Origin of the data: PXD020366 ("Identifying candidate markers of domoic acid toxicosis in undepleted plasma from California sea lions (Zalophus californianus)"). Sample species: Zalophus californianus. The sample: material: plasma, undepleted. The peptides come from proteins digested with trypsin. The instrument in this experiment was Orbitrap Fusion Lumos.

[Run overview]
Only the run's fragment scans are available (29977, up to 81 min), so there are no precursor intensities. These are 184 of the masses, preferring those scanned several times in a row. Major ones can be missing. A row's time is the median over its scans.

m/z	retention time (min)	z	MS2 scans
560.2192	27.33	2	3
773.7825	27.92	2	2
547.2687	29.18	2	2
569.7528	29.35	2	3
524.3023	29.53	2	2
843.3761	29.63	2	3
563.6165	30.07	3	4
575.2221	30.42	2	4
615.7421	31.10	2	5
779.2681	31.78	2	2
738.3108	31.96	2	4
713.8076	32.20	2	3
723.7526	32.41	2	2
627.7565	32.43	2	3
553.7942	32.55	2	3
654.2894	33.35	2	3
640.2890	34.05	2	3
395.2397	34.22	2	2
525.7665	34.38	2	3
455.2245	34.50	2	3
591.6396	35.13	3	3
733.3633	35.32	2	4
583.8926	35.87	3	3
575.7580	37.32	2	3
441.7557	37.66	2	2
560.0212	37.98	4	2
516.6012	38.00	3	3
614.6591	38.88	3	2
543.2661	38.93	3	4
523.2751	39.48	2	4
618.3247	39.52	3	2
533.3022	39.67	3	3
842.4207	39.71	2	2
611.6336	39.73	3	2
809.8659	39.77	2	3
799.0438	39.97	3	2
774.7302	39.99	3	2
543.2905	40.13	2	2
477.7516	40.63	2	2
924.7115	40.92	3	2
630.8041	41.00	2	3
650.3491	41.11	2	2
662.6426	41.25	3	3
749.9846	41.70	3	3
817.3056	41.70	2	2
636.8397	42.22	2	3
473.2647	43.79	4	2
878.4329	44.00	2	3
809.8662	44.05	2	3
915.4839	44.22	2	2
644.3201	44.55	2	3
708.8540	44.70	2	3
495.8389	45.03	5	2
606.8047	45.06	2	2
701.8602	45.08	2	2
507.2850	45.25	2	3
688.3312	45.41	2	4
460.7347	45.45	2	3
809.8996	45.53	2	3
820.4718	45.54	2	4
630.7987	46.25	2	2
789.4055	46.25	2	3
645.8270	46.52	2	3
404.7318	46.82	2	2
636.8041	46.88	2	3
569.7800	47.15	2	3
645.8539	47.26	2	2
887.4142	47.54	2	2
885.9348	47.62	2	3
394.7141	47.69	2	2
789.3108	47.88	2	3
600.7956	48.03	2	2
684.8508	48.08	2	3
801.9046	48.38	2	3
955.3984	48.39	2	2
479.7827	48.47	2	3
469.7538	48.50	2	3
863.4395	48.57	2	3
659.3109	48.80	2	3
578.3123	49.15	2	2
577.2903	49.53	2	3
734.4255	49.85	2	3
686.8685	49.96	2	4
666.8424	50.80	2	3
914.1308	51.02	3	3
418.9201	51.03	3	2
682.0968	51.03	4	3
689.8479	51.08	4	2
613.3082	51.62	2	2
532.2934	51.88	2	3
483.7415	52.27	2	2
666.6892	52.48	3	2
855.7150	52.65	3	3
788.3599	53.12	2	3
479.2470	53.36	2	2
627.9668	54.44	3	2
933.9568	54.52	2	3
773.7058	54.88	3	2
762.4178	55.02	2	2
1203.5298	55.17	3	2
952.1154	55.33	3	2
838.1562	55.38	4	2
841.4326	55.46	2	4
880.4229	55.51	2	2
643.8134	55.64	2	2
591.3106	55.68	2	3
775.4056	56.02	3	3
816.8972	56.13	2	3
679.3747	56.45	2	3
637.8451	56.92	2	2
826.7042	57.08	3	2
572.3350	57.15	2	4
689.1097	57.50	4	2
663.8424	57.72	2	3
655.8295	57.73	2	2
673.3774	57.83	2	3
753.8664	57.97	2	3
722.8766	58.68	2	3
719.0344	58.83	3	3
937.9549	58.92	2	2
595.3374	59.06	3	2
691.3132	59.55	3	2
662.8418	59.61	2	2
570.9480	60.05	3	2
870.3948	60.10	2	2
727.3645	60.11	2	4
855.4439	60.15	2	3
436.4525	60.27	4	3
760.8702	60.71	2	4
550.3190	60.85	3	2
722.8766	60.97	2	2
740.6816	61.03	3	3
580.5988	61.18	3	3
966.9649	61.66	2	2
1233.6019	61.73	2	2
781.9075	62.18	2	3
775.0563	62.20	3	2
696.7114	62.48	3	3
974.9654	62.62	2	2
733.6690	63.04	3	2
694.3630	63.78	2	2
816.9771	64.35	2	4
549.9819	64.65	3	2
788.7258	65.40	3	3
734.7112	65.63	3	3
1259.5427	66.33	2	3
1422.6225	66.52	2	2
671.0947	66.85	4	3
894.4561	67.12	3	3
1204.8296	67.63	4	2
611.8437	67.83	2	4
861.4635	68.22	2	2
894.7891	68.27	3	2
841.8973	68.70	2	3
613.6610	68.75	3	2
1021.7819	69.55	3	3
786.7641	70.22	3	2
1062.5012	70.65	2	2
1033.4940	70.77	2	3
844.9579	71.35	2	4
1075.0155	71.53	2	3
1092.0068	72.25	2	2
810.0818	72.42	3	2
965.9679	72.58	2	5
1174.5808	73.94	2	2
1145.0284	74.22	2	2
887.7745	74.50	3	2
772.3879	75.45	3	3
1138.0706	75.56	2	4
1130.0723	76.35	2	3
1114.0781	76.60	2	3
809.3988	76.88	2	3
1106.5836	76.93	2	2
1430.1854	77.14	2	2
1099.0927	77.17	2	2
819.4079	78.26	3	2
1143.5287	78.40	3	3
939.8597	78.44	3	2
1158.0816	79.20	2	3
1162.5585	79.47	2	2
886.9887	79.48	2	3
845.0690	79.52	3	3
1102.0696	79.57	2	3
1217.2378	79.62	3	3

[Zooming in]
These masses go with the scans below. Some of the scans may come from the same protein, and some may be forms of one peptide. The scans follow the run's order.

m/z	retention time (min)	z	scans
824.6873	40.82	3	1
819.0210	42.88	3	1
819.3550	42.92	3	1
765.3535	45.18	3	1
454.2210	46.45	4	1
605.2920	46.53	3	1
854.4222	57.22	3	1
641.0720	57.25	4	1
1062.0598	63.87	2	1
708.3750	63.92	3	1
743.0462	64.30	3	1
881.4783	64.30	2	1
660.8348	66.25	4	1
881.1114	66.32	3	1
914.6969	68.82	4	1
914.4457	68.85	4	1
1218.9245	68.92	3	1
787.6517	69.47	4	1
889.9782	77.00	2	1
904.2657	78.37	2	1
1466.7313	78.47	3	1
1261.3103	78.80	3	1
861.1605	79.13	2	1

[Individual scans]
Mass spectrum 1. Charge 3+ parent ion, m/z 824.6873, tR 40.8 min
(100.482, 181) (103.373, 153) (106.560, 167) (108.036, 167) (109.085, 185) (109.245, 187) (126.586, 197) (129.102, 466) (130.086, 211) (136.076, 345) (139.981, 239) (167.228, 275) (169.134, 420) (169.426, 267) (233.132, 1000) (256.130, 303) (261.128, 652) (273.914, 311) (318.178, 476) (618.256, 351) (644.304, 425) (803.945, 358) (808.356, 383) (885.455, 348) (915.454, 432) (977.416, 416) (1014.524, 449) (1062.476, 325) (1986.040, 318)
Peaks accounted for: y3 318.178; y5 644.304; y8 885.455; y17^2 977.416; b2 261.128; y1-18 129.102; y1-17 130.086; a2 233.132; immonium Y 136.076
Call: M(+15.99)LADAPPQDHSC(+57.02)C(+57.02)SGALYYGNK at M+1 - toss-up, 60%; else something else - toss-up, 40%

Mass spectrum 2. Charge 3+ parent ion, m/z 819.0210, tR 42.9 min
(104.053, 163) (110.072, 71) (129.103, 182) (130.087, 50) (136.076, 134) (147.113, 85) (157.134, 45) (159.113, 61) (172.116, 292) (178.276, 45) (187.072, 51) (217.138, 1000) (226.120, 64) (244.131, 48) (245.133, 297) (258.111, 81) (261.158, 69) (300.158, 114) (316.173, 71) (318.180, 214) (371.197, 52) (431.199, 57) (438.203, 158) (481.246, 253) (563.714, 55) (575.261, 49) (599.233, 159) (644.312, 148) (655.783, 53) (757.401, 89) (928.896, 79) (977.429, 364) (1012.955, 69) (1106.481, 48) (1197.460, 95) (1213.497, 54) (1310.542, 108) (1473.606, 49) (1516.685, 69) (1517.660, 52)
Peaks accounted for: y1 147.113; y2 261.158; y3 318.180; y4 481.246; y5 644.312; y6 757.401; y16^2 928.896; y17^2 977.429; y18^2 1012.955; b2 245.133; b3 316.173; b4 431.199; y1-18 129.103; y1-17 130.087; y2-17 244.131; a2 217.138; int. AD 187.072; int. PQ 226.120; int. ADA 258.111; int. LAD 300.158; int. LADA 371.197; int. PPQD 438.203; int. PPQDH 575.261; immonium M 104.053; immonium H 110.072; immonium Y 136.076
Call: MLADAPPQDHSC(+57.02)C(+57.02)SGALYYGNK - near certain, 99%

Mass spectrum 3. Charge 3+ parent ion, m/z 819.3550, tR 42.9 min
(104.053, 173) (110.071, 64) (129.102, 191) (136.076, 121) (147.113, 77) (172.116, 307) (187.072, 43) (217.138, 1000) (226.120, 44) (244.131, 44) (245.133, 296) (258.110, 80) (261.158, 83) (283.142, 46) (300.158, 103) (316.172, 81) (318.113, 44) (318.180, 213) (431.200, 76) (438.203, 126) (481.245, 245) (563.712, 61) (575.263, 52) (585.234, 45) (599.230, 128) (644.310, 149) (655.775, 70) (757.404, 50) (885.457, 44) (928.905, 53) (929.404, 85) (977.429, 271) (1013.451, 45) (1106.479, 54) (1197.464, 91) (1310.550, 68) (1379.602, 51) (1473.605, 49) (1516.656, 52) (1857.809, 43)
Peaks accounted for: y1 147.113; y2 261.158; y3 318.180; y4 481.245; y5 644.310; y6 757.404; y8 885.457; y12 1379.602; y13 1516.656; y16^2 928.905; y17^2 977.429; b2 245.133; b3 316.172; b4 431.200; y1-18 129.102; y2-17 244.131; a2 217.138; int. AD 187.072; int. PQ 226.120; int. ADA 258.110; int. LAD 300.158; int. PPQD 438.203; int. PPQDH 575.263; immonium M 104.053; immonium H 110.071; immonium Y 136.076; y16^2 isotope 929.404
Call: MLADAPPQDHSC(+57.02)C(+57.02)SGALYYGNK at M+1 - near certain, 99%

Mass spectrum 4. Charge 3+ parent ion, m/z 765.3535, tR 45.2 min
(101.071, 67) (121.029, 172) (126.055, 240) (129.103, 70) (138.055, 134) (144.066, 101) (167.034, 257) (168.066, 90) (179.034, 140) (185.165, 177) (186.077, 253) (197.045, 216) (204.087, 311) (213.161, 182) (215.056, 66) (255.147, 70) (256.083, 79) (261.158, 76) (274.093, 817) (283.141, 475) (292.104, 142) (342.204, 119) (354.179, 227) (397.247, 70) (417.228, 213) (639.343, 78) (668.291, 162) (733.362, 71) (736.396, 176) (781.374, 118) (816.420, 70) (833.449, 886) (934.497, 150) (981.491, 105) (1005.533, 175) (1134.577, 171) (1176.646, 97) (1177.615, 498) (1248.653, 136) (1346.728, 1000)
Peaks accounted for: y5 639.343; y6 736.396; y7 833.449; y7^2 417.228; y8 934.497; y9 1005.533; y10 1134.577; b2 213.161; b3 342.204; y7-17 816.420; a2 185.165; ox HexNAc fragment 138.055; ox HexNAc fragment 144.066; ox HexNAc-2H2O 168.066; ox HexNAc-H2O 186.077; ox HexNAc 204.087; ox NeuAc-H2O 274.093; ox NeuAc 292.104; Y0 1346.728
Call: VLEAT(+947.32)PPPHVMR - very likely, 90%

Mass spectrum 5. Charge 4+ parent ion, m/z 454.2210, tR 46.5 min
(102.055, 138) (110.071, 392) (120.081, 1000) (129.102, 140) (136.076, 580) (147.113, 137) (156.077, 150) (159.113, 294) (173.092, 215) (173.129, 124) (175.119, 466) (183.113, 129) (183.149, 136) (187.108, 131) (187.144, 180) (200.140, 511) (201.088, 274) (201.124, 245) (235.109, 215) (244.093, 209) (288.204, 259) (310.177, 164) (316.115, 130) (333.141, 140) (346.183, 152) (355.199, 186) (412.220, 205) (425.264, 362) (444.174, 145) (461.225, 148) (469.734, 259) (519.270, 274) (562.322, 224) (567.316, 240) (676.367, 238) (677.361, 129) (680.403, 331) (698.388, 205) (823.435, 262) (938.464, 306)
Peaks accounted for: y1 175.119; y2 288.204; y3 425.264; y4 562.322; y5 676.367; y6 823.435; y6^2 412.220; y7 938.464; y7^2 469.734; y8^2 519.270; b2 201.088; b3 316.115; b4 444.174; y7-17^2 461.225; a2 173.092; int. SV-28 159.113; int. SV 187.108; int. FS 235.109; int. DQ 244.093; immonium E 102.055; immonium H 110.071; immonium F 120.081
Call: AEDQFSVVDFNHHIR - near certain, 99%

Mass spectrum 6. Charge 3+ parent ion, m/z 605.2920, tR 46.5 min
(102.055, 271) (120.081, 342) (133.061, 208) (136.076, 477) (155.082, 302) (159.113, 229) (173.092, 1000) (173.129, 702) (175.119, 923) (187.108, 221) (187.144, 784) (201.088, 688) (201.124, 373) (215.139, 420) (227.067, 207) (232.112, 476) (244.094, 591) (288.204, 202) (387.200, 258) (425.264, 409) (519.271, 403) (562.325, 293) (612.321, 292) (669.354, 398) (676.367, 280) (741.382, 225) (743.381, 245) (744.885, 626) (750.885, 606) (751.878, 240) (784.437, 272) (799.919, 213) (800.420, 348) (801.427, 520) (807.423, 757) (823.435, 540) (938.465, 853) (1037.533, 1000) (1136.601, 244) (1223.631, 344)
The same neutral mass as scan 5, in a different charge state and at about the same time. The peaks in common include that scan's y1, y2, y3, y4, y5, y6, y7 and y8^2.
Peaks accounted for: y1 175.119; y2 288.204; y3 425.264; y4 562.325; y5 676.367; y6 823.435; y7 938.465; y8 1037.533; y8^2 519.271; y9 1136.601; y10 1223.631; y10^2 612.321; b2 201.088; a2 173.092; int. SV-28 159.113; int. SV 187.108; int. DQ 244.094; immonium E 102.055; immonium F 120.081
Call: AEDQFSVVDFNHHIR - near certain, 99%

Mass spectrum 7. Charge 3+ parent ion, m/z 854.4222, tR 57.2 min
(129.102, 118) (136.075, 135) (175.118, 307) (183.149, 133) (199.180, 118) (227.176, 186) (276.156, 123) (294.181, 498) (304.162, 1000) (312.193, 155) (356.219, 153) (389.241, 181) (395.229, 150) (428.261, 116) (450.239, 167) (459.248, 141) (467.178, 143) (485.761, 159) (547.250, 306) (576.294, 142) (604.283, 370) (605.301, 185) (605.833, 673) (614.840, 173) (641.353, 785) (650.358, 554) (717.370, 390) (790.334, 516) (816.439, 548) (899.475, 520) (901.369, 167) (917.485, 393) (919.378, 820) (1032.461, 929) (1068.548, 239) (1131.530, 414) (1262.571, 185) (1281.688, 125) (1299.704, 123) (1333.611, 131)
Peaks accounted for: y1 175.118; y2 304.162; y5 547.250; y7 790.334; y8 919.378; y9 1032.461; y10 1131.530; y11 1262.571; y12 1333.611; b5 604.283; b6 717.370; b7 816.439; b8 917.485; b8^2 459.248; b11^2 614.840; b12 1299.704; b12^2 650.358; y8-18 901.369; b8-18 899.475; b8-18^2 450.239; b11-18^2 605.833; b12-18 1281.688; b12-18^2 641.353; a5 576.294; int. TPL-18 294.181; int. TPL 312.193
Call: SLEHHIVTPLTAMVIENEAGDER - very likely, 90%

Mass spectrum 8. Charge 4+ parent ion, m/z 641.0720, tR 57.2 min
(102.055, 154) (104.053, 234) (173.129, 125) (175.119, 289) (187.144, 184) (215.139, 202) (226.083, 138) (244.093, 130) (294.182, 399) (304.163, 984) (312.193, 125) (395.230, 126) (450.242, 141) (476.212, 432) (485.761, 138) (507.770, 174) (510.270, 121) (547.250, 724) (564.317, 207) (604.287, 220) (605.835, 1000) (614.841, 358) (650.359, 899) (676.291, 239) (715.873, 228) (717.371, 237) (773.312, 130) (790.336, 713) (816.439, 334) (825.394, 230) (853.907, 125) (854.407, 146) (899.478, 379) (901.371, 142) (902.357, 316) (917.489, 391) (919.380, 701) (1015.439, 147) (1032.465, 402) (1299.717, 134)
Same neutral mass as scan 7, at another charge and at about the same time. The peaks in common include that scan's b12, b12^2, y1, y2, y5, y7, y8 and y9.
Peaks accounted for: y1 175.119; y2 304.163; y4 476.212; y5 547.250; y6 676.291; y7 790.336; y8 919.380; y9 1032.465; b5 604.287; b6 717.371; b7 816.439; b8 917.489; b9^2 507.770; b10^2 564.317; b11^2 614.841; b12 1299.717; b12^2 650.359; y7-17 773.312; y8-18 901.371; y8-17 902.357; y9-17 1015.439; b8-18 899.478; b8-18^2 450.242; b11-18^2 605.835; a2 173.129; int. LT-28 187.144; int. LT 215.139; int. EN-18 226.083; int. EN 244.093; int. TPL-18 294.182; int. TPL 312.193; immonium E 102.055; immonium M 104.053
Call: SLEHHIVTPLTAMVIENEAGDER - near certain, 99%

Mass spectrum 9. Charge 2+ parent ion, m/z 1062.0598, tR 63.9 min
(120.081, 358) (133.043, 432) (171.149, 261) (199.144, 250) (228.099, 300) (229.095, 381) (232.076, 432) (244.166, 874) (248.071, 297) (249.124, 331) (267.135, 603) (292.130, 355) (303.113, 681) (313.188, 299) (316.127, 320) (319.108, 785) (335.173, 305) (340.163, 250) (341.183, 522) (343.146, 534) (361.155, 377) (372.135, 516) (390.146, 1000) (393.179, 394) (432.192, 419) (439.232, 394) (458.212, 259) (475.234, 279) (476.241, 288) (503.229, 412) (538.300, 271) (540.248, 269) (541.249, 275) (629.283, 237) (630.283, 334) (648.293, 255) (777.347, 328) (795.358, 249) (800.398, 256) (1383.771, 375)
Peaks accounted for: y2 244.166; y12 1383.771; b2 199.144; b3 313.188; a2 171.149; immonium F 120.081
Call: VVNNSPEPQNVVFDVQIPK - toss-up, 60%; else something else - toss-up, 40%

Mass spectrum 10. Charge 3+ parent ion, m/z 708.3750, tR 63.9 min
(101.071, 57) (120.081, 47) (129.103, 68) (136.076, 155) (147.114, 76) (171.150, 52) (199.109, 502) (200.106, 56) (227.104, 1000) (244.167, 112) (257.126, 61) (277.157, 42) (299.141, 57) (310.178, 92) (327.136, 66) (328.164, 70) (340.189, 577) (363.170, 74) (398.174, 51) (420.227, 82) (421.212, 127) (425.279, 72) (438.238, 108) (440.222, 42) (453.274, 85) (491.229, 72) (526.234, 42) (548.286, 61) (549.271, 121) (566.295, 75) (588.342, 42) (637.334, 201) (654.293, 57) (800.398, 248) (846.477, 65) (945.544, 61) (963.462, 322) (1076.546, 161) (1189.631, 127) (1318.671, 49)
Peaks accounted for: y1 147.114; y2 244.167; y7 846.477; y8 945.544; y1-18 129.103; a2 171.150; immonium Q 101.071; immonium F 120.081
Call: VVNNSPEPQNVVFDVQIPK - toss-up, 60%; else something else - toss-up, 40%

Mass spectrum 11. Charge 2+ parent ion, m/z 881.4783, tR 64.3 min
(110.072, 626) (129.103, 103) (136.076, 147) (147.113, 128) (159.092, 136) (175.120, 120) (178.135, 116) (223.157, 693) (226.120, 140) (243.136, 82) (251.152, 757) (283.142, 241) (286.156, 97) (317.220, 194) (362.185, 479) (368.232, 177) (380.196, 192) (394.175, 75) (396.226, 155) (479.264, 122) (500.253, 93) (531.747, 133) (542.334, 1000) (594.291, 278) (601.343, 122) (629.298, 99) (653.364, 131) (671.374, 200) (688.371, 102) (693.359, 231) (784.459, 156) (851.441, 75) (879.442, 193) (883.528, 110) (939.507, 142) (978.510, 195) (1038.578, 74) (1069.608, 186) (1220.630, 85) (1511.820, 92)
Peaks accounted for: y1 147.113; y3 317.220; y5 542.334; y6 671.374; y7 784.459; y8 883.528; y9 1069.608; y13 1511.820; b2 251.152; b3 380.196; b4 479.264; b5 594.291; b6 693.359; b7 879.442; b8 978.510; b10 1220.630; y1-18 129.103; y6-18 653.364; b3-18 362.185; a2 223.157; a7 851.441; int. PQ 226.120; int. LE 243.136; int. PQG 283.142; int. VW 286.156; int. PQGI 396.226; int. VDVW 500.253; immonium H 110.072; immonium W 159.092
Call: HLEVDVWVIEPQGIK - near certain, 99%

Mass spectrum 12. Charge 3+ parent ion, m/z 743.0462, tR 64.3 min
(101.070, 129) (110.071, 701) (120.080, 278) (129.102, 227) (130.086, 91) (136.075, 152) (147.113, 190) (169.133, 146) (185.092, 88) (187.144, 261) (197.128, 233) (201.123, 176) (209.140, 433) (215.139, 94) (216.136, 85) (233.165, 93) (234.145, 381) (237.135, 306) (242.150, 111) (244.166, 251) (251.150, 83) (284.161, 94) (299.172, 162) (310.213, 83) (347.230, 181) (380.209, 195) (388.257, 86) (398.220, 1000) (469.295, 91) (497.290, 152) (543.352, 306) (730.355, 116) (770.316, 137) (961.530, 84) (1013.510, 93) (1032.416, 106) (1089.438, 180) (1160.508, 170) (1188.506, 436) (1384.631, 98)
Peaks accounted for: y1 147.113; y2 234.145; y3 347.230; y5 543.352; y9 961.530; b3 398.220; b4 497.290; y1-18 129.102; y1-17 130.086; y2-18 216.136; y4-17^2 215.139; b3-18 380.209; a2 233.165; a4 469.295; int. VP-28 169.133; int. VP 197.128; int. IS 201.123; int. HV-28 209.140; int. HV 237.135; int. LH 251.150; int. PVI 310.213; immonium H 110.071; immonium F 120.080
Call: FLHVPDTFDGHFDGVPVISK - very likely, 90%

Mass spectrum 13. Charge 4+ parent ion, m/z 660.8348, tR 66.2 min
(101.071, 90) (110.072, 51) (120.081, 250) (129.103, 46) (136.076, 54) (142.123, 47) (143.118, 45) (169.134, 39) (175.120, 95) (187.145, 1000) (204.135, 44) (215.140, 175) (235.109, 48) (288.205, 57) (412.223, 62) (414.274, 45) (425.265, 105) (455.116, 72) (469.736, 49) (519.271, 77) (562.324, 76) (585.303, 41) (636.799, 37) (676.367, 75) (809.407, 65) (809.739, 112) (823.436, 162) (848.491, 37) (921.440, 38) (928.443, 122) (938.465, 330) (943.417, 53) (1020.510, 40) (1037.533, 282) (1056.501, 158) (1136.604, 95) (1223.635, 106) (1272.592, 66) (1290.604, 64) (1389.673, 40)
Against scan 5, this peptide measures about 826.46 Da heavier. Recurring here: that scan's y3, y4, y5, y6, y6^2, y7, y7^2 and y8^2.
Peaks accounted for: y1 175.120; y2 288.205; y3 425.265; y4 562.324; y5 676.367; y6 823.436; y6^2 412.223; y7 938.465; y7^2 469.736; y8 1037.533; y8^2 519.271; y9 1136.604; y10 1223.635; y20^3 809.407; b2 215.140; y7-17 921.440; y8-17 1020.510; a2 187.145; int. FS 235.109; immonium Q 101.071; immonium H 110.072; immonium F 120.081; y20^3 isotope 809.739
Call: TILDDLRAEDQFSVVDFNHHIR - near certain, 99%

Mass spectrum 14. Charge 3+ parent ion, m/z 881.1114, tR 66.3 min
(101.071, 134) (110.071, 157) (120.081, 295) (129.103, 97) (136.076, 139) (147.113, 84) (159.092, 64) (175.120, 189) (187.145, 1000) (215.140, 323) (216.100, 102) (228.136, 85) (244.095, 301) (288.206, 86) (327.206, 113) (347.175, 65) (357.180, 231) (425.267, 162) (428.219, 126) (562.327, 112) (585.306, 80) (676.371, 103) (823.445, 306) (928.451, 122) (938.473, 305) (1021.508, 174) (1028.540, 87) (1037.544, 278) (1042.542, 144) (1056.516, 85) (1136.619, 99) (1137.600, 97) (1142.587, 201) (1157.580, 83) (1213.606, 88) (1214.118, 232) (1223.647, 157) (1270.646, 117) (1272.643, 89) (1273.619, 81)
Peaks accounted for: y1 175.120; y2 288.206; y3 425.267; y4 562.327; y5 676.371; y6 823.445; y7 938.473; y8 1037.544; y9 1136.619; y10 1223.647; y20^2 1213.606; b2 215.140; b10 1142.587; b11 1270.646; a2 187.145; int. DQ-28 216.100; int. DQ 244.095; immonium Q 101.071; immonium H 110.071; immonium F 120.081; y20^2 isotope 1214.118
Call: TILDDLRAEDQFSVVDFNHHIR at M+1 - near certain, 98%

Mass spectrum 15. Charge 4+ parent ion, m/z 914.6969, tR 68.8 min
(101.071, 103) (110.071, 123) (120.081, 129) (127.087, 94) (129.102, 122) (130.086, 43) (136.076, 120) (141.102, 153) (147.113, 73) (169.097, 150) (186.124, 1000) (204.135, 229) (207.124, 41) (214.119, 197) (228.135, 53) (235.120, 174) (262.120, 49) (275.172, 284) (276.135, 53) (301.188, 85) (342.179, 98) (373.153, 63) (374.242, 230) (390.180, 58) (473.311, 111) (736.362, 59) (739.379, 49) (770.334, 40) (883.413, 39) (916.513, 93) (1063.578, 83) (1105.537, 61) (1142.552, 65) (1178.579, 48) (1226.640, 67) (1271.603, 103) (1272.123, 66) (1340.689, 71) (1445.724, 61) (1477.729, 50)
Peaks accounted for: y1 147.113; y2 204.135; y3 275.172; y4 374.242; y5 473.311; y10 916.513; y11 1063.578; y12 1226.640; y13 1340.689; y14^2 739.379; y22^2 1178.579; y24^2 1271.603; b2 214.119; b3 342.179; y1-18 129.102; y1-17 130.086; a2 186.124; int. PH-28 207.124; int. VQ 228.135; int. PH 235.120; int. FN 262.120; int. QF 276.135; int. QFN 390.180; immonium Q 101.071; immonium H 110.071; immonium F 120.081; immonium Y 136.076
Call: NVQFNYPHLSVSDVTQNSFHNYFGGSEIVVAGK at M+1 - very likely, 85%; else something else - long shot, 15%

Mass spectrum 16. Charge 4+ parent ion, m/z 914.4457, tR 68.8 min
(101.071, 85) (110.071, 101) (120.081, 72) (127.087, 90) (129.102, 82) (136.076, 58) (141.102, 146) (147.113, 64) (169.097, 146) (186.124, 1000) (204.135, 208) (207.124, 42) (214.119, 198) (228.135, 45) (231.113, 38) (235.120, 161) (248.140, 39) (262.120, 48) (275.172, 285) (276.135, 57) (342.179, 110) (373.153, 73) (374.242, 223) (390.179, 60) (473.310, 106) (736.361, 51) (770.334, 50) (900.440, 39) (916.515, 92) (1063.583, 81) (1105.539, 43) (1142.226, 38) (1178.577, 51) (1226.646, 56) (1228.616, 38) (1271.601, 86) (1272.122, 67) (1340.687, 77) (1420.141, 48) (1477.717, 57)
Peaks accounted for: y1 147.113; y2 204.135; y3 275.172; y4 374.242; y5 473.310; y10 916.515; y11 1063.583; y12 1226.646; y13 1340.687; y22^2 1178.577; b2 214.119; b3 342.179; y1-18 129.102; a2 186.124; int. PH-28 207.124; int. VQ 228.135; int. PH 235.120; int. QF-28 248.140; int. FN 262.120; int. QF 276.135; int. QFN 390.179; immonium Q 101.071; immonium H 110.071; immonium F 120.081; immonium Y 136.076
Call: NVQFNYPHLSVSDVTQNSFHNYFGGSEIVVAGK - very likely, 90%

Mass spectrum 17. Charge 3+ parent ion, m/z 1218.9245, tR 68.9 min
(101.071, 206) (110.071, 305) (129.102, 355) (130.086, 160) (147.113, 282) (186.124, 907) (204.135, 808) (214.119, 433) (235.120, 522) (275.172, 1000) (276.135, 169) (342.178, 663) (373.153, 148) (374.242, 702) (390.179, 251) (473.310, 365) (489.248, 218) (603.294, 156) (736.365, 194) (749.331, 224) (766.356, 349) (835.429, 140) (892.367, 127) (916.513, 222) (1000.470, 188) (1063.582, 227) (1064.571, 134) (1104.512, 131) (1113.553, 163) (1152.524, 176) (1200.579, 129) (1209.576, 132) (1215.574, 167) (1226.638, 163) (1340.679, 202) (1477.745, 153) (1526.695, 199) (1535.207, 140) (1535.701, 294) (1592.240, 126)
The same neutral mass as scan 16, at another charge and at about the same time. Shared peaks include that scan's y2, y3, y4, y5, y10, y11, y12 and y13.
Peaks accounted for: y1 147.113; y2 204.135; y3 275.172; y4 374.242; y5 473.310; y10 916.513; y11 1063.582; y12 1226.638; y13 1340.679; y14 1477.745; b2 214.119; b3 342.178; b4 489.248; b5 603.294; b6 766.356; b8 1000.470; b9 1113.553; b10 1200.579; b27^2 1535.207; y1-18 129.102; y1-17 130.086; b6-17 749.331; b27-17^2 1526.695; a2 186.124; int. PH 235.120; int. QF 276.135; int. QFN 390.179; immonium Q 101.071; immonium H 110.071; b27^2 isotope 1535.701
Call: NVQFNYPHLSVSDVTQNSFHNYFGGSEIVVAGK - near certain, 99%

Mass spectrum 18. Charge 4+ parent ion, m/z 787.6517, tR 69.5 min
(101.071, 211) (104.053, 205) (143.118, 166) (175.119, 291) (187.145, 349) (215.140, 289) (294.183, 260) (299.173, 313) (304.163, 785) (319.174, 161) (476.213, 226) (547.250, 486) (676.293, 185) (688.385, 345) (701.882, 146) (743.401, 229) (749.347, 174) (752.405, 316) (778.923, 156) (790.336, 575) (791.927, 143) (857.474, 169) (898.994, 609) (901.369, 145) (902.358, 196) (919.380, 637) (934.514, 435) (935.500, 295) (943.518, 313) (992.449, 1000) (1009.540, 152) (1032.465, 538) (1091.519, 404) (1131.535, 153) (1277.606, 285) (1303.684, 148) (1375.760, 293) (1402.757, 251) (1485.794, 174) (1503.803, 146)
Against scan 8, the neutral mass is about 586.32 Da heavier. The peaks in common include that scan's y1, y2, y4, y5, y6, y7, y8 and y9. Shifted by that mass, divided by the ion's charge: that scan's b6 to 1303.684 (b11 here), b7 to 1402.757 (b12 here), b8 to 1503.803 (b13 here), b10^2 to 857.474 (b15^2 here), b12^2 to 943.518 (b17^2 here).
Peaks accounted for: y1 175.119; y2 304.163; y4 476.213; y5 547.250; y6 676.293; y7 790.336; y8 919.380; y9 1032.465; y10 1131.535; b2 215.140; b11 1303.684; b12 1402.757; b12^2 701.882; b13 1503.803; b13^2 752.405; b15^2 857.474; b17^2 943.518; y8-18 901.369; y8-17 902.358; b13-18 1485.794; b13-18^2 743.401; b14-18^2 791.927; b16-18^2 898.994; b17-18^2 934.514; a2 187.145; immonium Q 101.071; immonium M 104.053
Call: TILQMSLEHHIVTPLTAMVIENEAGDER - near certain, 99%

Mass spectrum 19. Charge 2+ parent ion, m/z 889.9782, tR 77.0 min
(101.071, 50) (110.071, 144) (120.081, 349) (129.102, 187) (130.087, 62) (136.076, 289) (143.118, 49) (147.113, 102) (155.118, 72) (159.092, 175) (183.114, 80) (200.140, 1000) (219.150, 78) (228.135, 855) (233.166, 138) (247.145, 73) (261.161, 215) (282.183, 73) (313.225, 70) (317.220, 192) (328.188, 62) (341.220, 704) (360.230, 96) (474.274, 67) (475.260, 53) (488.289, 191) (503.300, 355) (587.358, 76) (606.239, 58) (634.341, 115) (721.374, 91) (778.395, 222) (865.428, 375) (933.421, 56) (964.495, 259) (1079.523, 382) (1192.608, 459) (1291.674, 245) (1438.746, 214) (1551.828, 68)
Peaks accounted for: y1 147.113; y3 317.220; y4 503.300; y5 634.341; y6 721.374; y7 778.395; y8 865.428; y9 964.495; y10 1079.523; y11 1192.608; y12 1291.674; y13 1438.746; y14 1551.828; b2 228.135; b3 341.220; b4 488.289; b5 587.358; y1-18 129.102; y1-17 130.087; a2 200.140; a3 313.225; int. FV-28 219.150; int. LF-28 233.166; int. FV 247.145; int. LF 261.161; int. VID 328.188; int. LFV 360.230; int. FVID 475.260; immonium F 120.081; immonium W 159.092
Call: NILFVIDVSGSMWGIK - near certain, 99%

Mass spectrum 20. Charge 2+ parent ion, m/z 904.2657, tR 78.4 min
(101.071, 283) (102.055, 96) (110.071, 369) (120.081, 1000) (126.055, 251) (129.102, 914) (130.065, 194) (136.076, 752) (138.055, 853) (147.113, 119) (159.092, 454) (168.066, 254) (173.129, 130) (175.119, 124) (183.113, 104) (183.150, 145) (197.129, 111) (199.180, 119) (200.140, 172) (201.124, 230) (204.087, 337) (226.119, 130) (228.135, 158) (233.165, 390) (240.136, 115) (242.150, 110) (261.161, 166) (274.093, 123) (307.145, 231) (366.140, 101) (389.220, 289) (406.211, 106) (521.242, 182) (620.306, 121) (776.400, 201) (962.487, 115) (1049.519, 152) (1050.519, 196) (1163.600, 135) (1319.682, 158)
Peaks accounted for: none made
Call: none found

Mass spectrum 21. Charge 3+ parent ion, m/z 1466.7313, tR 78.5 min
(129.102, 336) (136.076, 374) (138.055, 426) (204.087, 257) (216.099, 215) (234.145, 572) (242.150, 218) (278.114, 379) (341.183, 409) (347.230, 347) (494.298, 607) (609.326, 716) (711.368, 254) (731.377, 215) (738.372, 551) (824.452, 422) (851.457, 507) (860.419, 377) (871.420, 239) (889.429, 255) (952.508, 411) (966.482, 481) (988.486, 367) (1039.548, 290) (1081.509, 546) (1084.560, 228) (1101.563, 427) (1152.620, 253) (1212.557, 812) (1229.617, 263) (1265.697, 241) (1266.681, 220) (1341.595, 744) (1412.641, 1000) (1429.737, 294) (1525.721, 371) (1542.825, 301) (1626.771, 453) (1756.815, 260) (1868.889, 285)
Peaks accounted for: y2 234.145; y3 347.230; y4 494.298; y5 609.326; y6 738.372; y7 851.457; y8 966.482; y9 1081.509; y10 1212.557; y11 1341.595; y12 1412.641; y13 1525.721; y14 1626.771; y16 1868.889; b2 278.114; b6 731.377; b7 860.419; b8 988.486; b9 1101.563; b10 1229.617; b12 1429.737; b13 1542.825; y1-18 129.102; int. QS 216.099; int. QL 242.150; int. PDK 341.183; int. PDKLEQ 711.368; immonium Y 136.076
Call: YNPDKLEQLQSIITATSANTELVLETLAEMDDLEDFLSK - near certain, 99%

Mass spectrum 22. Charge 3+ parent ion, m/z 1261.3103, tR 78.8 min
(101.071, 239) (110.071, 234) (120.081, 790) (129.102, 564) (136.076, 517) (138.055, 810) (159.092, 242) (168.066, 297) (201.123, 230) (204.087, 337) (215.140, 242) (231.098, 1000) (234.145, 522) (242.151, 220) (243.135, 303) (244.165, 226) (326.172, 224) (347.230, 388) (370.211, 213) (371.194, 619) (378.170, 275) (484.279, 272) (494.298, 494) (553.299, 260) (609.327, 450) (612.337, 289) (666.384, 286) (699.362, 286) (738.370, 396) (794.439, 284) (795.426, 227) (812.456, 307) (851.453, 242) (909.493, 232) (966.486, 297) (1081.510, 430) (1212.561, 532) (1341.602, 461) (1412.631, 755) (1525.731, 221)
Peaks accounted for: y2 234.145; y3 347.230; y4 494.298; y5 609.327; y6 738.370; y7 851.453; y8 966.486; y9 1081.510; y10 1212.561; y11 1341.602; y12 1412.631; b2 243.135; b3 371.194; b4 484.279; b5 612.337; b7 812.456; y1-18 129.102; b7-18 794.439; b7-17 795.426; a2 215.140; int. SI 201.123; int. TE 231.098; int. QL 242.151; int. QLQ 370.211; immonium Q 101.071; immonium F 120.081
Call: LEQLQSIITATSANTELVLETLAEMDDLEDFLSK at M+1 - very likely, 95%

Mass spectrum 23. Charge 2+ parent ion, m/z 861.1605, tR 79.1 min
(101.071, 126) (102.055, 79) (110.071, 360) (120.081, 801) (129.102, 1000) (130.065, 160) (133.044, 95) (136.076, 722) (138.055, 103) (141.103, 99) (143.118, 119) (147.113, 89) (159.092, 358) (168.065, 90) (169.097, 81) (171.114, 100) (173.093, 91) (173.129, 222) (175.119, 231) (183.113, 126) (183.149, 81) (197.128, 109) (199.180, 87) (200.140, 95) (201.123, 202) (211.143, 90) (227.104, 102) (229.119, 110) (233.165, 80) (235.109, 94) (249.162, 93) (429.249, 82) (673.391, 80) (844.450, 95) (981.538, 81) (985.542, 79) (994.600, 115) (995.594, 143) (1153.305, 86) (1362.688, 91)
Peaks accounted for: none made
Call: unknown

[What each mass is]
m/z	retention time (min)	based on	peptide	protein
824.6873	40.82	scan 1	M(+15.99)LADAPPQDHSC(+57.02)C(+57.02)SGALYYGNK at M+1 (uncertain)	ITIH2, if the peptide is right
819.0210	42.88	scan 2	MLADAPPQDHSC(+57.02)C(+57.02)SGALYYGNK	ITIH2
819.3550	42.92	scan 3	MLADAPPQDHSC(+57.02)C(+57.02)SGALYYGNK at M+1	ITIH2
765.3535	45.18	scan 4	VLEAT(+947.32)PPPHVMR	ITIH2
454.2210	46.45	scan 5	AEDQFSVVDFNHHIR	ITIH2
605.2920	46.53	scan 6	AEDQFSVVDFNHHIR	ITIH2
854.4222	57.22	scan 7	SLEHHIVTPLTAMVIENEAGDER	ITIH2
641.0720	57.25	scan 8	SLEHHIVTPLTAMVIENEAGDER	ITIH2
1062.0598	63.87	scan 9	VVNNSPEPQNVVFDVQIPK (uncertain)	ITIH2, if the peptide is right
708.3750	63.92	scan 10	VVNNSPEPQNVVFDVQIPK (uncertain)	ITIH2, if the peptide is right
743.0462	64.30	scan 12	FLHVPDTFDGHFDGVPVISK	ITIH2
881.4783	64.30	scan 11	HLEVDVWVIEPQGIK	ITIH2
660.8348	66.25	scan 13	TILDDLRAEDQFSVVDFNHHIR	ITIH2
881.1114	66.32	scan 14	TILDDLRAEDQFSVVDFNHHIR at M+1	ITIH2
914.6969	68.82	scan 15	NVQFNYPHLSVSDVTQNSFHNYFGGSEIVVAGK at M+1	ITIH2
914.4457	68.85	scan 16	NVQFNYPHLSVSDVTQNSFHNYFGGSEIVVAGK	ITIH2
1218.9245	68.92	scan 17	NVQFNYPHLSVSDVTQNSFHNYFGGSEIVVAGK	ITIH2
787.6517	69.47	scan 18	TILQMSLEHHIVTPLTAMVIENEAGDER	ITIH2
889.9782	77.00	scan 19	NILFVIDVSGSMWGIK	ITIH2
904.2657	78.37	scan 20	unassigned	-
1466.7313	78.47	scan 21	YNPDKLEQLQSIITATSANTELVLETLAEMDDLEDFLSK	ITIH2
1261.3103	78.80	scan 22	LEQLQSIITATSANTELVLETLAEMDDLEDFLSK at M+1	ITIH2
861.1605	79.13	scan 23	unassigned	-

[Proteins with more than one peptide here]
- Scans 2, 3, 4, 5, 6, 7, 8, 11, 12, 13, 14, 15, 16, 17, 18, 19, 21 and 22: 12 peptides of Inter-alpha-trypsin inhibitor heavy chain H2 isoform X1 (ITIH2, A0A6J2CZC3). These scans cover residues 208-242, 310-325, 335-356, 500-571, 611-660 and 687-698 of its 946 residues. Scans 1, 9 and 10 may belong here too.